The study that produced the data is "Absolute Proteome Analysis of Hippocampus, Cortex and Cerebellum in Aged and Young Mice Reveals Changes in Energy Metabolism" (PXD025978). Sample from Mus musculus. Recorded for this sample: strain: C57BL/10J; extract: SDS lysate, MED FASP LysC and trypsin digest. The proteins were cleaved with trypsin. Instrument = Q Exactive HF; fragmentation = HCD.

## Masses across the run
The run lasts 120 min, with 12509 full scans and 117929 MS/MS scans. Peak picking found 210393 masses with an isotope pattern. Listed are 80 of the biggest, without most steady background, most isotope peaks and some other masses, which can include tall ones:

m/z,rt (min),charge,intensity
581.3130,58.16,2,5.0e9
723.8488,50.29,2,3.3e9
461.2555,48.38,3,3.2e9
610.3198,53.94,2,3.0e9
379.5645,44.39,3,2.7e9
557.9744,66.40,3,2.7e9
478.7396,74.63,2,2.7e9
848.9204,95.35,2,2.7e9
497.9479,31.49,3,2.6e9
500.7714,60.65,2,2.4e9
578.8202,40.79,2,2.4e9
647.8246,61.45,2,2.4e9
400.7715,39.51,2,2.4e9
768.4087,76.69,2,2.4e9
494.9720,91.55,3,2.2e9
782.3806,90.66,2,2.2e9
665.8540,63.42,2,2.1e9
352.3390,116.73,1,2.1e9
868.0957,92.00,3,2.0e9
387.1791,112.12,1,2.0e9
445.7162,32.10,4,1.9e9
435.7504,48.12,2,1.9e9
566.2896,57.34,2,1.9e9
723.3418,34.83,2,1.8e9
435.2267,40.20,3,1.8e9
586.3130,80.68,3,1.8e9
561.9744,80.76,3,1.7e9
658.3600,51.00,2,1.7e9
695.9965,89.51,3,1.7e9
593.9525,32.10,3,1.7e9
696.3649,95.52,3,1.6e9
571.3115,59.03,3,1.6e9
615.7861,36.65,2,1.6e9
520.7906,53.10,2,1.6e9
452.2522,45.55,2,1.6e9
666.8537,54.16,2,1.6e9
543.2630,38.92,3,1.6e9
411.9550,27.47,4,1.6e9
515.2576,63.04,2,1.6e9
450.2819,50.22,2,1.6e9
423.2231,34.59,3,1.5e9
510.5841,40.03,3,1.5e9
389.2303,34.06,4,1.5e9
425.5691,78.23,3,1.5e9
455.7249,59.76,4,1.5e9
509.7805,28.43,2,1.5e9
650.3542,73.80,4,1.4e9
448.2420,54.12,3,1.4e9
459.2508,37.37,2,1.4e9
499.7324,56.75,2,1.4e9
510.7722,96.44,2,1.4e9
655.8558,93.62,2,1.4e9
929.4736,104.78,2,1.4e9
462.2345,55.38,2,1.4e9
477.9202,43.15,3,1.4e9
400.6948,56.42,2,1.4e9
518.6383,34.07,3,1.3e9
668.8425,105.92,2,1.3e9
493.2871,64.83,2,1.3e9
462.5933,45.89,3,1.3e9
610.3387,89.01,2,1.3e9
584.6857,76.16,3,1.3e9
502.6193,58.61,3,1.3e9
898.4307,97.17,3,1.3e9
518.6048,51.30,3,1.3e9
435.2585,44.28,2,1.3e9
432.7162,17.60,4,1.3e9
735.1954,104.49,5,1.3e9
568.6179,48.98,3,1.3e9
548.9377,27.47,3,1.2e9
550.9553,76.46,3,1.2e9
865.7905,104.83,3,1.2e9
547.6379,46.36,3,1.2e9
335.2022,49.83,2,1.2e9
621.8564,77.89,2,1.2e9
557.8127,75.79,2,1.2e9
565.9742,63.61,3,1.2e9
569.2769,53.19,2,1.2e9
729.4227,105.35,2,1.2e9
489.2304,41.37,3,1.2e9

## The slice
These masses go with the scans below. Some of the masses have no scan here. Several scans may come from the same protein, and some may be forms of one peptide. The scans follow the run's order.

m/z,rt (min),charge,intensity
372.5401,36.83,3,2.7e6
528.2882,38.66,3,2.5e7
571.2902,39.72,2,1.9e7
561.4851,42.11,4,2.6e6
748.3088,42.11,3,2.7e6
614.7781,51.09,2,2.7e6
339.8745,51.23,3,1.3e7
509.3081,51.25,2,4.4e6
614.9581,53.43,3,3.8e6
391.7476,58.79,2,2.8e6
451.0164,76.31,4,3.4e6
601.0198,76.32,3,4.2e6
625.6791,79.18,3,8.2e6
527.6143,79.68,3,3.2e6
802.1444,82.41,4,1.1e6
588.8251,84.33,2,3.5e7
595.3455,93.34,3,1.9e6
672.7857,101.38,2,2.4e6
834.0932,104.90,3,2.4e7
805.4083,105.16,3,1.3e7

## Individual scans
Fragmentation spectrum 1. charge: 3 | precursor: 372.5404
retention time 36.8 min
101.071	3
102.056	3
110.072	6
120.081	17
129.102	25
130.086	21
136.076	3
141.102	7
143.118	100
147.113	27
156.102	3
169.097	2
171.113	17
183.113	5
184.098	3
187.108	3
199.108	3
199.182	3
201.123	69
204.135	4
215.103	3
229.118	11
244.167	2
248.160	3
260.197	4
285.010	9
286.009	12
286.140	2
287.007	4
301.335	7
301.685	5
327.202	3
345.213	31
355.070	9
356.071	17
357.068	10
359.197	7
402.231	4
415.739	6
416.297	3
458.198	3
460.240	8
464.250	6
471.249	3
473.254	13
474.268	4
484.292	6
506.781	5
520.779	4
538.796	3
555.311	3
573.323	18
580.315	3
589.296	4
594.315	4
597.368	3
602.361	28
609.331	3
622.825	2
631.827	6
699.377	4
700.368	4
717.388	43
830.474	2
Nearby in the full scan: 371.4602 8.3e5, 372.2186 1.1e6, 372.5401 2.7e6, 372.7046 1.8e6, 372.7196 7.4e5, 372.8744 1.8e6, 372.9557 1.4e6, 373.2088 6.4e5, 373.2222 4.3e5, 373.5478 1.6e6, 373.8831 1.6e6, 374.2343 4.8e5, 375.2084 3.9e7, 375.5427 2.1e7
Putative IDs:
#1 AVDIDGERIK (99%)
Fragment matches: 102.056 imm(E); 129.102 y_1-H2O; 130.086 y_1-NH3; 143.118 a_2; 147.113 y_1; 171.113 b_2; 187.108 VD-CO internal; 201.123 DI-CO internal; 215.103 VD internal; 229.118 DI internal; 260.197 y_2; 286.140 b_3; 301.685 y_5++; 359.197 y_6++; 415.739 y_7++; 416.297 y_3; 458.198 DGER internal; 464.250 y_8-H2O++; 473.254 y_8++; 602.361 y_5; 699.377 y_6-H2O; 700.368 y_6-NH3; 717.388 y_6; 830.474 y_7

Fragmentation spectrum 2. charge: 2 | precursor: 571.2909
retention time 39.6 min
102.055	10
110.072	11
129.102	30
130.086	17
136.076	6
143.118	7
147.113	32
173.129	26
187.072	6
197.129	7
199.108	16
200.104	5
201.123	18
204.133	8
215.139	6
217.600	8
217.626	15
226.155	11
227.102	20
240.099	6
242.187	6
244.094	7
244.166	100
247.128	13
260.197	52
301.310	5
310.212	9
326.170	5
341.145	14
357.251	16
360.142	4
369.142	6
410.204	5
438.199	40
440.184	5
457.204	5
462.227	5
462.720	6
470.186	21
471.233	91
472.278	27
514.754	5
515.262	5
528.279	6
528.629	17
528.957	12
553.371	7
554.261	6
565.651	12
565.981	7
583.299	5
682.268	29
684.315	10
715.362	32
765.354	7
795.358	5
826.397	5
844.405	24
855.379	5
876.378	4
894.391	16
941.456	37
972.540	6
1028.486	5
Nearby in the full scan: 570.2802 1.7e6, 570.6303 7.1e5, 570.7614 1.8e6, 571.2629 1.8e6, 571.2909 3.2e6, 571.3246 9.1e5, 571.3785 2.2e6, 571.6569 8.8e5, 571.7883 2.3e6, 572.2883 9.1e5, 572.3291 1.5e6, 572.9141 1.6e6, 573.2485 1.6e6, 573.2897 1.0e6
Putative IDs:
#1 LSPENEPDLK (99%)
Fragment matches: 102.055 imm(E); 129.102 y_1-H2O; 130.086 y_1-NH3; 147.113 y_1; 173.129 a_2; 201.123 b_2; 242.187 y_2-H2O; 260.197 y_2; 326.170 PDL internal; 341.145 PEN internal; 462.227 y_8-H2O++; 462.720 y_8-NH3++; 470.186 PENE internal; 471.233 y_8++; 472.278 y_4; 514.754 y_9++; 682.268 PENEPD internal; 715.362 y_6; 826.397 y_7-H2O; 844.405 y_7; 941.456 y_8; 1028.486 y_9
Further peaks fit a co-eluting peptide: QQEAPPGGEID/2 at m/z 570.76, with 247.128 y_2; 457.204 b_4; 554.261 b_5; 684.315 y_7; 765.354 b_8; 894.391 b_9

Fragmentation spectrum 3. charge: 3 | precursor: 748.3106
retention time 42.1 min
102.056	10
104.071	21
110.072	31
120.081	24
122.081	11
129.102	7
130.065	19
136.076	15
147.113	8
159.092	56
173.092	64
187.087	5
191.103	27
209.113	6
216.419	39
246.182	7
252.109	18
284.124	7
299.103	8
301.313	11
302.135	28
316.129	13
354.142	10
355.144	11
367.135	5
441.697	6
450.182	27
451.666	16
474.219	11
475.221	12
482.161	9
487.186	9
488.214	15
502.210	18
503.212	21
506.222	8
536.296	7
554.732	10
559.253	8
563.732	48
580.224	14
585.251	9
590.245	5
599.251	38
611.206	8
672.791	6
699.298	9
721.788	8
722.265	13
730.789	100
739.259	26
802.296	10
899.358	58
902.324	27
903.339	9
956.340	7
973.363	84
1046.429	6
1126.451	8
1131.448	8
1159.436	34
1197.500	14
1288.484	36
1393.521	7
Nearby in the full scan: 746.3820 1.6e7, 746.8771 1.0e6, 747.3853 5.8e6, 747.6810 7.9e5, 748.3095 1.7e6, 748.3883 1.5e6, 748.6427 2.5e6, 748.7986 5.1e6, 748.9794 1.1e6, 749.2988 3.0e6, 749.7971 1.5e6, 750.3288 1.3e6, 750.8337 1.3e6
Putative IDs:
#1 ERLHGEGCEDAFPCSSTCSSK (90%)
Fragment matches: 102.056 a_1; 110.072 imm(H); 120.081 imm(F); 129.102 y_1-H2O; 147.113 y_1; 441.697 b_8++; 450.182 y_9++; 506.222 b_9++; 536.296 b_4; 554.732 b_10-H2O++; 563.732 b_10++; 590.245 b_11-H2O++; 599.251 b_11++; 672.791 b_12++; 699.298 y_7; 802.296 y_8; 899.358 y_9; 1046.429 y_10; 1126.451 b_10; 1197.500 b_11

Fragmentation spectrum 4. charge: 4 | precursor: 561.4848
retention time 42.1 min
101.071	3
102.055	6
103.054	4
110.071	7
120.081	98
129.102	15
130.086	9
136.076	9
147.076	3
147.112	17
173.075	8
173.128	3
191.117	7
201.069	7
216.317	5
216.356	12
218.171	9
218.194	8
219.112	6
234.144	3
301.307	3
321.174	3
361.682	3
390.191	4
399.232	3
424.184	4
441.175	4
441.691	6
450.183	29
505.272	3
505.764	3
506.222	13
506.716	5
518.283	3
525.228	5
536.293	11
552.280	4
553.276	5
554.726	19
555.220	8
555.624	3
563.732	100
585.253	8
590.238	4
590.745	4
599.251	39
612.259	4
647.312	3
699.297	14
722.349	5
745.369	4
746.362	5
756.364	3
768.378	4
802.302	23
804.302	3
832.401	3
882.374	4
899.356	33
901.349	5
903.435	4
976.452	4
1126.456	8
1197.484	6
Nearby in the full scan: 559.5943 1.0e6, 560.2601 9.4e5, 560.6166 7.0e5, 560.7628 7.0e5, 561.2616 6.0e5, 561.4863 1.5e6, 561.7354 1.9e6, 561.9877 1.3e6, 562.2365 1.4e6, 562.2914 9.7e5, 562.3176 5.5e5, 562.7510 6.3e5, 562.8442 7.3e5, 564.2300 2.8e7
The same neutral mass as scan 3, at another charge and at about the same time. Recurring here: scan 3's b_10++, b_11, b_11++, y_1, y_7, y_8, y_9 and y_9++.
Putative IDs:
#1 ERLHGEGCEDAFPCSSTCSSK (99%)
Fragment matches: 102.055 a_1; 110.071 imm(H); 120.081 imm(F); 129.102 y_1-H2O; 130.086 y_1-NH3; 147.112 y_1; 173.075 PC-CO internal; 191.117 b_3-H2O++; 201.069 PC internal; 219.112 AF internal; 234.144 y_2; 321.174 y_3; 361.682 b_6++; 390.191 b_7++; 399.232 b_3; 424.184 y_4; 441.175 y_9-H2O++; 441.691 b_8++; 450.183 y_9++; 506.222 b_9++; 518.283 b_4-H2O; 525.228 y_5; 536.293 b_4; 554.726 b_10-H2O++; 555.220 b_10-NH3++; 563.732 b_10++; 590.238 b_11-H2O++; 590.745 b_11-NH3++; 599.251 b_11++; 612.259 y_6; 699.297 y_7; 722.349 b_6; 802.302 y_8; 882.374 b_8; 899.356 y_9; 901.349 b_17-H2O++; 1126.456 b_10; 1197.484 b_11

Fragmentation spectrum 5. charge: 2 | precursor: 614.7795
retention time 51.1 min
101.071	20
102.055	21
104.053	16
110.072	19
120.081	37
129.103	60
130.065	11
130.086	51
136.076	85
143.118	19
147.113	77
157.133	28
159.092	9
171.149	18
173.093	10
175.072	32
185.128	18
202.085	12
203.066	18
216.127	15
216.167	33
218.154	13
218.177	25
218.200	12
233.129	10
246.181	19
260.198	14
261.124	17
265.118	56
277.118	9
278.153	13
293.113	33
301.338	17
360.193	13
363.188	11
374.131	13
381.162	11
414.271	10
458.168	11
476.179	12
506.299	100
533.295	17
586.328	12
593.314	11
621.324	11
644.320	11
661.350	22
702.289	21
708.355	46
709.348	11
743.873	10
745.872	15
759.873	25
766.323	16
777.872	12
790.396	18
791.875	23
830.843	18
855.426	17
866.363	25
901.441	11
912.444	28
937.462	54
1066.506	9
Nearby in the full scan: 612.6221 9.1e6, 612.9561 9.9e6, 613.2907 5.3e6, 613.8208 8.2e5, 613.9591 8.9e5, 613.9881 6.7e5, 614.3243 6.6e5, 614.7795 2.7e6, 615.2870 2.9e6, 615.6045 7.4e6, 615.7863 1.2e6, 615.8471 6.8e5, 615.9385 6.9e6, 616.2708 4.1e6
Putative IDs:
#1 DSNGFSDPYVK (99%)
Fragment matches: 120.081 imm(F); 129.103 y_1-H2O; 130.086 y_1-NH3; 136.076 imm(Y); 147.113 y_1; 175.072 a_2; 203.066 b_2; 246.181 y_2; 360.193 PYV internal; 374.131 b_4; 506.299 y_4; 621.324 y_5; 708.355 y_6; 855.426 y_7; 912.444 y_8
Further peaks fit a co-eluting peptide: YEFEQGLSEK/2 at m/z 615.29, with 293.113 b_2; 363.188 y_3; 533.295 y_5; 661.350 y_6; 790.396 y_7; 937.462 y_8; 1066.506 y_9

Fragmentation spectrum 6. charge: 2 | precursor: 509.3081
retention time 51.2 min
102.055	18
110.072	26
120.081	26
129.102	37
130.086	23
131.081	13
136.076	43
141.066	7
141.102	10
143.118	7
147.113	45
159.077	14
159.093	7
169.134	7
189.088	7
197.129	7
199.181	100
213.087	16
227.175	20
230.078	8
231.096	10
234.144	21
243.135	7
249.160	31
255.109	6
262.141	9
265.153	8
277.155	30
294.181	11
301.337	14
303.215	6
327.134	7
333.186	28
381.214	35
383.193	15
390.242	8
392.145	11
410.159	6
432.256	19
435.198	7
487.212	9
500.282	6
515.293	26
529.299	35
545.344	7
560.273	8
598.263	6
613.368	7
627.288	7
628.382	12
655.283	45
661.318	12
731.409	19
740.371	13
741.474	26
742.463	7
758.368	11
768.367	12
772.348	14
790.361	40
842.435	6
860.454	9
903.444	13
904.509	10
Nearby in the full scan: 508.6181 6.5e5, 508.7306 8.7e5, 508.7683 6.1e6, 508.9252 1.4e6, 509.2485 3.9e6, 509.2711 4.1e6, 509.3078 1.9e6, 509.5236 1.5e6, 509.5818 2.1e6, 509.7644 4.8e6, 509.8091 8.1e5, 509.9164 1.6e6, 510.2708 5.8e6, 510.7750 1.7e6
Putative IDs:
#1 IYLLPDRK (99%)
Fragment matches: 129.102 y_1-H2O; 130.086 y_1-NH3; 136.076 imm(Y); 147.113 y_1; 249.160 a_2; 277.155 b_2; 303.215 y_2; 390.242 b_3; 515.293 y_4; 628.382 y_5; 741.474 y_6; 904.509 y_7
Further peaks fit a co-eluting peptide: DRYYGINDPVADK/3 at m/z 509.25, with 262.141 y_2; 435.198 b_3; 529.299 y_5; 598.263 b_4; 655.283 b_5; 758.368 y_7; 768.367 b_6

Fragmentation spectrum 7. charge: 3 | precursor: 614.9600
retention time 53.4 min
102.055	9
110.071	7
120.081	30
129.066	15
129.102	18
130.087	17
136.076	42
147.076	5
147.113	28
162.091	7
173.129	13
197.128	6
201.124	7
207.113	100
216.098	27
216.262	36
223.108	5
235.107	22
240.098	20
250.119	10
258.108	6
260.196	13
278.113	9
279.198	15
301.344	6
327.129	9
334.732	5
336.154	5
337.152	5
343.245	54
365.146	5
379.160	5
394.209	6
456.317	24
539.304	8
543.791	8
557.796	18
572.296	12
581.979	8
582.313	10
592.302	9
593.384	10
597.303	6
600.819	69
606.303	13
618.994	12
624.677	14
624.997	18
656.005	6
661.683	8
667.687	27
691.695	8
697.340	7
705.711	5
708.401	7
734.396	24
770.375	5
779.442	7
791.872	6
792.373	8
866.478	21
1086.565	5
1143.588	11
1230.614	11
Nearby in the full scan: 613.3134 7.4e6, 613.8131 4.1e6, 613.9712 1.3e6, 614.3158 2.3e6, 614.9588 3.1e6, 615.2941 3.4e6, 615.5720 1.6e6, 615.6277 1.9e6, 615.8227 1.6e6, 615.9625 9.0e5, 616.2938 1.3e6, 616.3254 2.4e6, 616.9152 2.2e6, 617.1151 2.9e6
Putative IDs:
#1 SFTNYSGGYSADHPVIK (99%)
Fragment matches: 110.071 imm(H); 120.081 imm(F); 129.102 y_1-H2O; 130.087 y_1-NH3; 136.076 imm(Y); 147.113 y_1; 207.113 a_2; 235.107 b_2; 260.196 y_2; 278.113 GGY internal; 336.154 b_3; 365.146 NYS internal; 379.160 TNY internal; 456.317 y_4; 543.791 y_10++; 572.296 y_11++; 593.384 y_5; 697.340 y_13++; 708.401 y_6; 779.442 y_7; 866.478 y_8; 1086.565 y_10; 1143.588 y_11; 1230.614 y_12

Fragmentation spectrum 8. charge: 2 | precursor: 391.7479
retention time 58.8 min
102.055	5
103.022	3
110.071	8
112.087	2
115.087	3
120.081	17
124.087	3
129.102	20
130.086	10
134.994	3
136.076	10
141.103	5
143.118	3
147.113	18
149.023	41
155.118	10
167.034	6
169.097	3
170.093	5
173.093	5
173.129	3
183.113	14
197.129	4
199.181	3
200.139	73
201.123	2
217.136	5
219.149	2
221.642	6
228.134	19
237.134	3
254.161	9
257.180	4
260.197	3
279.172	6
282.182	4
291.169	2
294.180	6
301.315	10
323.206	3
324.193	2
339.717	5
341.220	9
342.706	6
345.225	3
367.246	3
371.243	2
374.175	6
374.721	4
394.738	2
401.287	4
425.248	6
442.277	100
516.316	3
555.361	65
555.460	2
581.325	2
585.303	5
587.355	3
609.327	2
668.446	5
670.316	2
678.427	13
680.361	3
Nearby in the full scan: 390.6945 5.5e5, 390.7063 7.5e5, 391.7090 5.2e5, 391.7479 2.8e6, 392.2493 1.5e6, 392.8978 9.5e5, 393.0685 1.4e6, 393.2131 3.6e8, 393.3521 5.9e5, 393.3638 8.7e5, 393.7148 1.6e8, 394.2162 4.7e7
Putative IDs: unassigned

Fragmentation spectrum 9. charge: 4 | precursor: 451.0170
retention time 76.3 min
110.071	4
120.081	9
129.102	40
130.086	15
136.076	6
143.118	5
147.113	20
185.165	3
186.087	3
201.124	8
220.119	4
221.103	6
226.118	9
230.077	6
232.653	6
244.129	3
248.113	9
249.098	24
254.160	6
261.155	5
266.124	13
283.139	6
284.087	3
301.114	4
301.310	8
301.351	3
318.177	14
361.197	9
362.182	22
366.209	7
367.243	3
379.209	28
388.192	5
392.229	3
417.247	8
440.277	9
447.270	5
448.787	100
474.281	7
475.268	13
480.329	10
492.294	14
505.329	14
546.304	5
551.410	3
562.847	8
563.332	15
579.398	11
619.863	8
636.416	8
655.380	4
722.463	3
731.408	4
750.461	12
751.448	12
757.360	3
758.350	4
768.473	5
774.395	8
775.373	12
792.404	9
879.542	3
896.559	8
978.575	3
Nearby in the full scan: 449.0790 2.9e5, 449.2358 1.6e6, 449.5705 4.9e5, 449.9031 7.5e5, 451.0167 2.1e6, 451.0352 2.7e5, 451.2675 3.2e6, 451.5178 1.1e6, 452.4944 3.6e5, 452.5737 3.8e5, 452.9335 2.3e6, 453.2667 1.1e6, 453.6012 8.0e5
Putative IDs:
#1 QHLLANDIPRILVGNK (99%)
Fragment matches: 110.071 imm(H); 129.102 y_1-H2O; 130.086 y_1-NH3; 147.113 y_1; 186.087 AN internal; 230.077 ND internal; 244.129 y_2-NH3; 248.113 b_2-H2O; 249.098 b_2-NH3; 254.160 PR internal; 261.155 y_2; 266.124 b_2; 301.114 AND internal; 318.177 y_3; 361.197 b_3-H2O; 362.182 b_3-NH3; 367.243 IPR internal; 379.209 b_3; 388.192 b_7-NH3++; 417.247 y_4; 440.277 y_8-NH3++; 448.787 y_8++; 474.281 b_4-H2O; 475.268 b_4-NH3; 480.329 IPRI internal; 492.294 b_4; 505.329 y_9++; 546.304 b_5-NH3; 562.847 y_10++; 563.332 b_5; 579.398 PRILV internal; 619.863 y_11++; 636.416 PRILVG internal; 655.380 y_12++; 768.473 y_14++; 774.395 b_7-H2O; 775.373 b_7-NH3; 792.404 b_7; 879.542 y_8-NH3; 896.559 y_8

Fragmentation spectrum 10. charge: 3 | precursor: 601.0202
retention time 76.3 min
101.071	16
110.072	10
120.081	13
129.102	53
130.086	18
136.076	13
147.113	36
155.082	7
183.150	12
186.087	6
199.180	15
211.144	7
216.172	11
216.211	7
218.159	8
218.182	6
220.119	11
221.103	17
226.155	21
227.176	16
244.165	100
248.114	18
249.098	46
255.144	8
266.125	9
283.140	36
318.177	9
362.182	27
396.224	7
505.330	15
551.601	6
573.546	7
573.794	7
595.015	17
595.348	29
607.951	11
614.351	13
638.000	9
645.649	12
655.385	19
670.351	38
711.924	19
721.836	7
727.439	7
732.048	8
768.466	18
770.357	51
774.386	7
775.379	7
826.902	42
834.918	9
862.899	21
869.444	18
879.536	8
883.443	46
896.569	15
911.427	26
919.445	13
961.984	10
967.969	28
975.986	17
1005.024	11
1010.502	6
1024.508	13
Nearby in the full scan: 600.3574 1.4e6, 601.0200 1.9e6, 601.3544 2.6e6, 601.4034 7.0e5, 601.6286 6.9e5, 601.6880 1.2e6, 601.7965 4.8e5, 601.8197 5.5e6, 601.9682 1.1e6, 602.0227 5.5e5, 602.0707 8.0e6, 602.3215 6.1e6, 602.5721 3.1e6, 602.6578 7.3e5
The same neutral mass as scan 9, at another charge and at about the same time. The peaks in common include scan 9's b_2, y_1, y_3, y_8, y_9++, y_12++ and y_14++.
Putative IDs:
#1 QHLLANDIPRILVGNK (90%)
Fragment matches: 101.071 a_1; 110.072 imm(H); 129.102 y_1-H2O; 130.086 y_1-NH3; 147.113 y_1; 248.114 b_2-H2O; 249.098 b_2-NH3; 266.125 b_2; 318.177 y_3; 362.182 b_3-NH3; 505.330 y_9++; 595.015 prec-H2O+++; 595.348 prec-NH3+++; 655.385 y_12++; 711.924 y_13++; 768.466 y_14++; 774.386 b_7-H2O; 775.379 b_7-NH3; 879.536 y_8-NH3; 896.569 y_8

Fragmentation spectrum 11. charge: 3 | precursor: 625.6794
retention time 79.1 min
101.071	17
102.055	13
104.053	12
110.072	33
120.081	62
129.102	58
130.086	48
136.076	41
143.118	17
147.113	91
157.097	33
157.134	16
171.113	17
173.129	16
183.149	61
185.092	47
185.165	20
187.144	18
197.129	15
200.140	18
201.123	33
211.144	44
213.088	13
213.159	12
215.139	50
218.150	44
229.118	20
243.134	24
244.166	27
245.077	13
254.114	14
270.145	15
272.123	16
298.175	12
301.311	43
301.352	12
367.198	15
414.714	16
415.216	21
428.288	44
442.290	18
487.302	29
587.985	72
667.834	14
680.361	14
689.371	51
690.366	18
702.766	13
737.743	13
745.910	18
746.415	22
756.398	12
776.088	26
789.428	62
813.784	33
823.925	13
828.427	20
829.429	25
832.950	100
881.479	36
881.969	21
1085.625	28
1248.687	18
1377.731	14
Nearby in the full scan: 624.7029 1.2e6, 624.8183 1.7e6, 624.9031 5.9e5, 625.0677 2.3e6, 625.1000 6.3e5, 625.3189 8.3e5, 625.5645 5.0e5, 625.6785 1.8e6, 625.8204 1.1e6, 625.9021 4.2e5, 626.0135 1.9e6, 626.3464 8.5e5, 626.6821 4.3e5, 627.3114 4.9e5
Putative IDs:
#1 LPSSIEYSDLSRVPIAK (99%)
Fragment matches: 102.055 imm(E); 129.102 y_1-H2O; 130.086 y_1-NH3; 136.076 imm(Y); 147.113 y_1; 157.097 PS-CO internal; 183.149 a_2; 185.092 PS internal; 197.129 VP internal; 200.140 y_2-H2O; 201.123 y_2-NH3; 211.144 b_2; 215.139 IE-CO internal; 218.150 y_2; 229.118 DL internal; 243.134 IE internal; 254.114 PSS-H2O internal; 272.123 PSS internal; 298.175 b_3; 367.198 b_4-H2O; 428.288 y_4; 442.290 y_8++; 587.985 y_16+++; 680.361 y_12-H2O++; 689.371 y_12++; 745.910 y_13++; 746.415 y_13++ isotope; 789.428 y_14++; 829.429 b_15++; 832.950 y_15++; 881.479 y_16++; 1085.625 y_10; 1248.687 y_11; 1377.731 y_12

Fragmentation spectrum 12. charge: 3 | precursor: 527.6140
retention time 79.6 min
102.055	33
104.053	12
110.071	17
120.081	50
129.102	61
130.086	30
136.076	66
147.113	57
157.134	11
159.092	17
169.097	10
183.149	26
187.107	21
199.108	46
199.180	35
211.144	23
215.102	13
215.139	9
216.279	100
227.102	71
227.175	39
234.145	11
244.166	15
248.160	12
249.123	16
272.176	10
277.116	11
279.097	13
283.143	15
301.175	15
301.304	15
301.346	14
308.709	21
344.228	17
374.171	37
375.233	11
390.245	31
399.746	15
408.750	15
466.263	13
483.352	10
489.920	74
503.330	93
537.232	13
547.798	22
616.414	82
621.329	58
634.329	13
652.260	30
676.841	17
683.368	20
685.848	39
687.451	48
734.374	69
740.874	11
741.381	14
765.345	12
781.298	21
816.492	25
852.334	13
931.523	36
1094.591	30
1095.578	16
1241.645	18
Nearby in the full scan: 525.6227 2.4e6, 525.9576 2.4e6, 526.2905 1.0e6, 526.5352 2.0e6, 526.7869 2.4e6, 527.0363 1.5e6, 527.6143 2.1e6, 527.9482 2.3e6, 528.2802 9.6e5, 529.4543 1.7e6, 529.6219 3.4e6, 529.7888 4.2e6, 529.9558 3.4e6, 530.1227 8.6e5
Putative IDs:
#1 LPEFYDEALLRSK (99%)
Fragment matches: 102.055 imm(E); 120.081 imm(F); 129.102 y_1-H2O; 130.086 y_1-NH3; 136.076 imm(Y); 147.113 y_1; 183.149 a_2; 199.108 PE-CO internal; 199.180 LL-CO internal; 211.144 b_2; 227.102 PE internal; 227.175 LL internal; 234.145 y_2; 249.123 EF-CO internal; 277.116 EF internal; 279.097 YD internal; 308.709 y_5++; 344.228 y_6++; 374.171 PEF internal; 390.245 y_3; 399.746 y_7-H2O++; 408.750 y_7++; 466.263 y_8++; 489.920 y_12+++; 503.330 y_4; 537.232 PEFY internal; 547.798 y_9++; 616.414 y_5; 621.329 y_10++; 652.260 PEFYD internal; 676.841 y_11-H2O++; 685.848 y_11++; 687.451 y_6; 734.374 y_12++; 765.345 b_6; 781.298 PEFYDE internal; 816.492 y_7; 931.523 y_8; 1094.591 y_9; 1241.645 y_10

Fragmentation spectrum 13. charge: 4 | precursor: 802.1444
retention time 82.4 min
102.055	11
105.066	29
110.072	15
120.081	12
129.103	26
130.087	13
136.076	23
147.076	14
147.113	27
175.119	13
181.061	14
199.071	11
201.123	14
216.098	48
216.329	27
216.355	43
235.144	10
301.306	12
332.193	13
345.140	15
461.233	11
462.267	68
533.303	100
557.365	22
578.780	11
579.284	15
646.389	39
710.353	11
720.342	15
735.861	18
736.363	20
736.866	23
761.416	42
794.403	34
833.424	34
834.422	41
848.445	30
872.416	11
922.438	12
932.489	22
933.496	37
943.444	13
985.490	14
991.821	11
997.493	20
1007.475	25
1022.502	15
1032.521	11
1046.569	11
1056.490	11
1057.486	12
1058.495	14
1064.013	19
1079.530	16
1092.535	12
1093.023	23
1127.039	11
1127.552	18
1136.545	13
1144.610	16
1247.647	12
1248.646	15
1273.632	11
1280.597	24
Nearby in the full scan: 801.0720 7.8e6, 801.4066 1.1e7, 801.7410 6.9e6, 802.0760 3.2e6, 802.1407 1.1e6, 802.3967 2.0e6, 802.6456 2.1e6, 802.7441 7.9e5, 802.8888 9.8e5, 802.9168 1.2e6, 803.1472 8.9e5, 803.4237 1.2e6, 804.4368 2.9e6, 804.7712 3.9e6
Putative IDs:
#1 SQEYEQRLAMLQEHVGNLGSSSDLASTVR (90%)
Fragment matches: 102.055 imm(E); 110.072 imm(H); 136.076 imm(Y); 175.119 y_1; 199.071 b_2-NH3; 201.123 TV internal; 216.098 b_2; 345.140 b_3; 462.267 y_4; 533.303 y_5; 646.389 y_6; 761.416 y_7; 848.445 y_8; 872.416 b_14++; 985.490 y_19++; 997.493 y_27+++; 1007.475 b_17++; 1022.502 y_10; 1064.013 b_18++; 1079.530 y_11; 1092.535 b_19++; 1127.039 b_20-H2O++; 1280.597 b_23++
Further peaks fit a co-eluting peptide: WRVENQENVSNLVIDDTELK/3 at m/z 801.07, with 147.113 y_1; 720.342 y_6; 833.424 y_7; 932.489 y_8; 1056.490 b_8

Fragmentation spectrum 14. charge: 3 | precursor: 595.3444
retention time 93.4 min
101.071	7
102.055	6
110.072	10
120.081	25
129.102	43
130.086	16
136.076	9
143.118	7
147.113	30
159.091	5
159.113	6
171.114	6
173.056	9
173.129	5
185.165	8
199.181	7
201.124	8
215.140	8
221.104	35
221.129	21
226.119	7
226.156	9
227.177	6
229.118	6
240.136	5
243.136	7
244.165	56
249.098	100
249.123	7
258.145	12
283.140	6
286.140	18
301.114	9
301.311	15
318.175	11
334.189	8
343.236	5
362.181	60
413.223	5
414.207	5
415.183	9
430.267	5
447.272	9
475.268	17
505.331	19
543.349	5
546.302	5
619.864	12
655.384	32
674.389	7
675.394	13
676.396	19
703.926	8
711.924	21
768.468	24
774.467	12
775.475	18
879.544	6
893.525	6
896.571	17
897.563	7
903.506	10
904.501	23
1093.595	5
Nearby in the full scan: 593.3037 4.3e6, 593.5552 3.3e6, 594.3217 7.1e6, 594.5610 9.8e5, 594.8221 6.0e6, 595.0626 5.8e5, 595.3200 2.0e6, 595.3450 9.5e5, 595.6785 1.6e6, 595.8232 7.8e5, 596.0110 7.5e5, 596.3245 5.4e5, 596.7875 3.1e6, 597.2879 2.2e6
Against scan 10, the neutral mass is about 17.03 Da lighter. The peaks in common include scan 10's y_1, y_3, y_8, y_9++, y_12++, y_13++ and y_14++. Moved by the same mass: scan 10's b_2 to 249.098.
Putative IDs:
#1 (pyro)-QHLLANDIPRILVGNK (99%)
Fragment matches: 101.071 imm(Q); 110.072 imm(H); 129.102 y_1-H2O; 130.086 y_1-NH3; 147.113 y_1; 199.181 LL-CO internal; 201.124 DI-CO internal; 221.104 a_2; 227.177 LL internal; 229.118 DI internal; 249.098 b_2; 301.114 AND internal; 318.175 y_3; 334.189 a_3; 362.181 b_3; 447.272 a_4; 475.268 b_4; 505.331 y_9++; 546.302 b_5; 619.864 y_11++; 655.384 y_12++; 675.394 b_12-H2O++; 711.924 y_13++; 768.468 y_14++; 879.544 y_8-NH3; 896.571 y_8

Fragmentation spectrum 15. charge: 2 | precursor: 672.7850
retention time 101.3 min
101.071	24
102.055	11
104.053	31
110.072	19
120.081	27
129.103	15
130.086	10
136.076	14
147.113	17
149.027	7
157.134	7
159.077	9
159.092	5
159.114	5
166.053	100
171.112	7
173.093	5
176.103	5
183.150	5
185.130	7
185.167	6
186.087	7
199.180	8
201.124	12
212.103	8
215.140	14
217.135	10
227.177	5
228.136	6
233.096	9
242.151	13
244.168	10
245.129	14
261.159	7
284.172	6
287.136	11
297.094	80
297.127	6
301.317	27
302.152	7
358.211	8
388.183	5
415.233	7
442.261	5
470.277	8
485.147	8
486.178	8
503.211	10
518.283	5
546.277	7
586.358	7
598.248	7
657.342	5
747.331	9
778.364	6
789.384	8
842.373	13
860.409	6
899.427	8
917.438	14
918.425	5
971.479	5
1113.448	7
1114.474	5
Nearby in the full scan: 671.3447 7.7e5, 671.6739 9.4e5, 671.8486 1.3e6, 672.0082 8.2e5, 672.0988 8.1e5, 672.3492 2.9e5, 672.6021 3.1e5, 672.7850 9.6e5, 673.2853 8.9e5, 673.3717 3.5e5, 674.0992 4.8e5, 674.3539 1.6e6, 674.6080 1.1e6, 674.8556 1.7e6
Putative IDs: unassigned

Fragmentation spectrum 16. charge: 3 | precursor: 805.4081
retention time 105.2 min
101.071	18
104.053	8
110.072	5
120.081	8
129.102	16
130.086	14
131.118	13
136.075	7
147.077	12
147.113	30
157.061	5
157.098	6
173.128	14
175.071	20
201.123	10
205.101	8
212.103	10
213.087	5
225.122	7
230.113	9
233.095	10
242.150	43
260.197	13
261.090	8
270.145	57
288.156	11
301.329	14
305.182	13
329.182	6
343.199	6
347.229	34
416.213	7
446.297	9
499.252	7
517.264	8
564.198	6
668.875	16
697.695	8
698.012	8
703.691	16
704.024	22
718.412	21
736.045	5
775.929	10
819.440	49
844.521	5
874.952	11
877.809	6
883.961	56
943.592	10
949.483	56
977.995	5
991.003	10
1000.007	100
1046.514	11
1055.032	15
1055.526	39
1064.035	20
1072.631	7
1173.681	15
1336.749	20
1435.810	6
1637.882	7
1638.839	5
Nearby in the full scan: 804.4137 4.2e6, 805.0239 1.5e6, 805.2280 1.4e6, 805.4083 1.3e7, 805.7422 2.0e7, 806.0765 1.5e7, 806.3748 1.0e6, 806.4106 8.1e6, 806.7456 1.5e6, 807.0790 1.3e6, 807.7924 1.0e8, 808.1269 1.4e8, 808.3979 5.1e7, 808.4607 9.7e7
Putative IDs:
#1 SSLQTMESDVYTEVRELVSLK (99%)
Fragment matches: 101.071 imm(Q); 104.053 imm(M); 129.102 y_1-H2O; 130.086 y_1-NH3; 136.075 imm(Y); 147.077 a_2; 147.113 y_1; 157.061 b_2-H2O; 173.128 SL-CO internal; 175.071 b_2; 201.123 SL internal; 205.101 TM-CO internal; 212.103 QT-H2O internal; 230.113 QT internal; 233.095 TM internal; 242.150 LQ internal; 260.197 y_2; 261.090 ME internal; 270.145 b_3-H2O; 288.156 b_3; 329.182 SLQ internal; 343.199 LQT internal; 347.229 y_3; 416.213 b_4; 446.297 y_4; 499.252 b_5-H2O; 517.264 b_5; 668.875 y_11++; 718.412 y_12++; 775.929 y_13++; 819.440 y_14++; 844.521 y_7; 874.952 y_15-H2O++; 883.961 y_15++; 943.592 y_8; 949.483 y_16++; 991.003 y_17-H2O++; 1000.007 y_17++; 1055.032 y_18-H2O++; 1055.526 y_18-NH3++; 1064.035 y_18++; 1072.631 y_9; 1173.681 y_10; 1336.749 y_11; 1435.810 y_12; 1637.882 y_14

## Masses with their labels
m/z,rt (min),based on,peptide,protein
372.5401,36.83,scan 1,AVDIDGERIK,Rab33b
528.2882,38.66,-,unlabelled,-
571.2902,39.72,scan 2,LSPENEPDLK,Ube3c
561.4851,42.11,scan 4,ERLHGEGCEDAFPCSSTCSSK,a variant or close relative of Inpp4a
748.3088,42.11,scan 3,ERLHGEGCEDAFPCSSTCSSK,a variant or close relative of Inpp4a
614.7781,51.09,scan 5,DSNGFSDPYVK,Syt3
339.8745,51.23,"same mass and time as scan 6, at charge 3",IYLLPDRK,Syt3 (or a close relative)
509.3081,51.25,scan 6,IYLLPDRK,Syt3 (or a close relative)
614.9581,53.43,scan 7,SFTNYSGGYSADHPVIK,Ube3c
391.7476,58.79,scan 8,unlabelled,-
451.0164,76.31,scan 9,QHLLANDIPRILVGNK,Rab33b
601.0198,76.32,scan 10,QHLLANDIPRILVGNK,Rab33b
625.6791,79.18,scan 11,LPSSIEYSDLSRVPIAK,Ube3c
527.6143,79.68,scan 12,LPEFYDEALLRSK,Ube3c
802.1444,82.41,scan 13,SQEYEQRLAMLQEHVGNLGSSSDLASTVR,Ckap4
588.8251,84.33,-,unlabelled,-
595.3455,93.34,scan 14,(pyro)-QHLLANDIPRILVGNK,Rab33b
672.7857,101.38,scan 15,unlabelled,-
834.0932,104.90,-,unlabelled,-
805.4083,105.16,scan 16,SSLQTMESDVYTEVRELVSLK,Ckap4

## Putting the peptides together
- Scans 1, 9, 10 and 14: 2 peptides of Ras-related protein Rab-33B (Rab33b, O35963). These scans cover residues 74-83 and 134-149 of its 229 residues.
- Scans 2, 7, 11 and 12: 4 peptides of Ubiquitin-protein ligase E3C (Ube3c, Q80U95). These scans cover residues 219-235, 740-749, 978-994 and 1057-1069 of its 1083 residues.
- Scans 5 and 6: 2 peptides of Synaptotagmin-3 (Syt3, O35681). These scans cover residues 327-345 of its 587 residues. 1 of the peptides could also come from a close relative.
- Scans 13 and 16: 2 peptides of Cytoskeleton-associated protein 4 (Ckap4, Q8BMK4). These scans cover residues 292-312 and 421-449 of its 575 residues.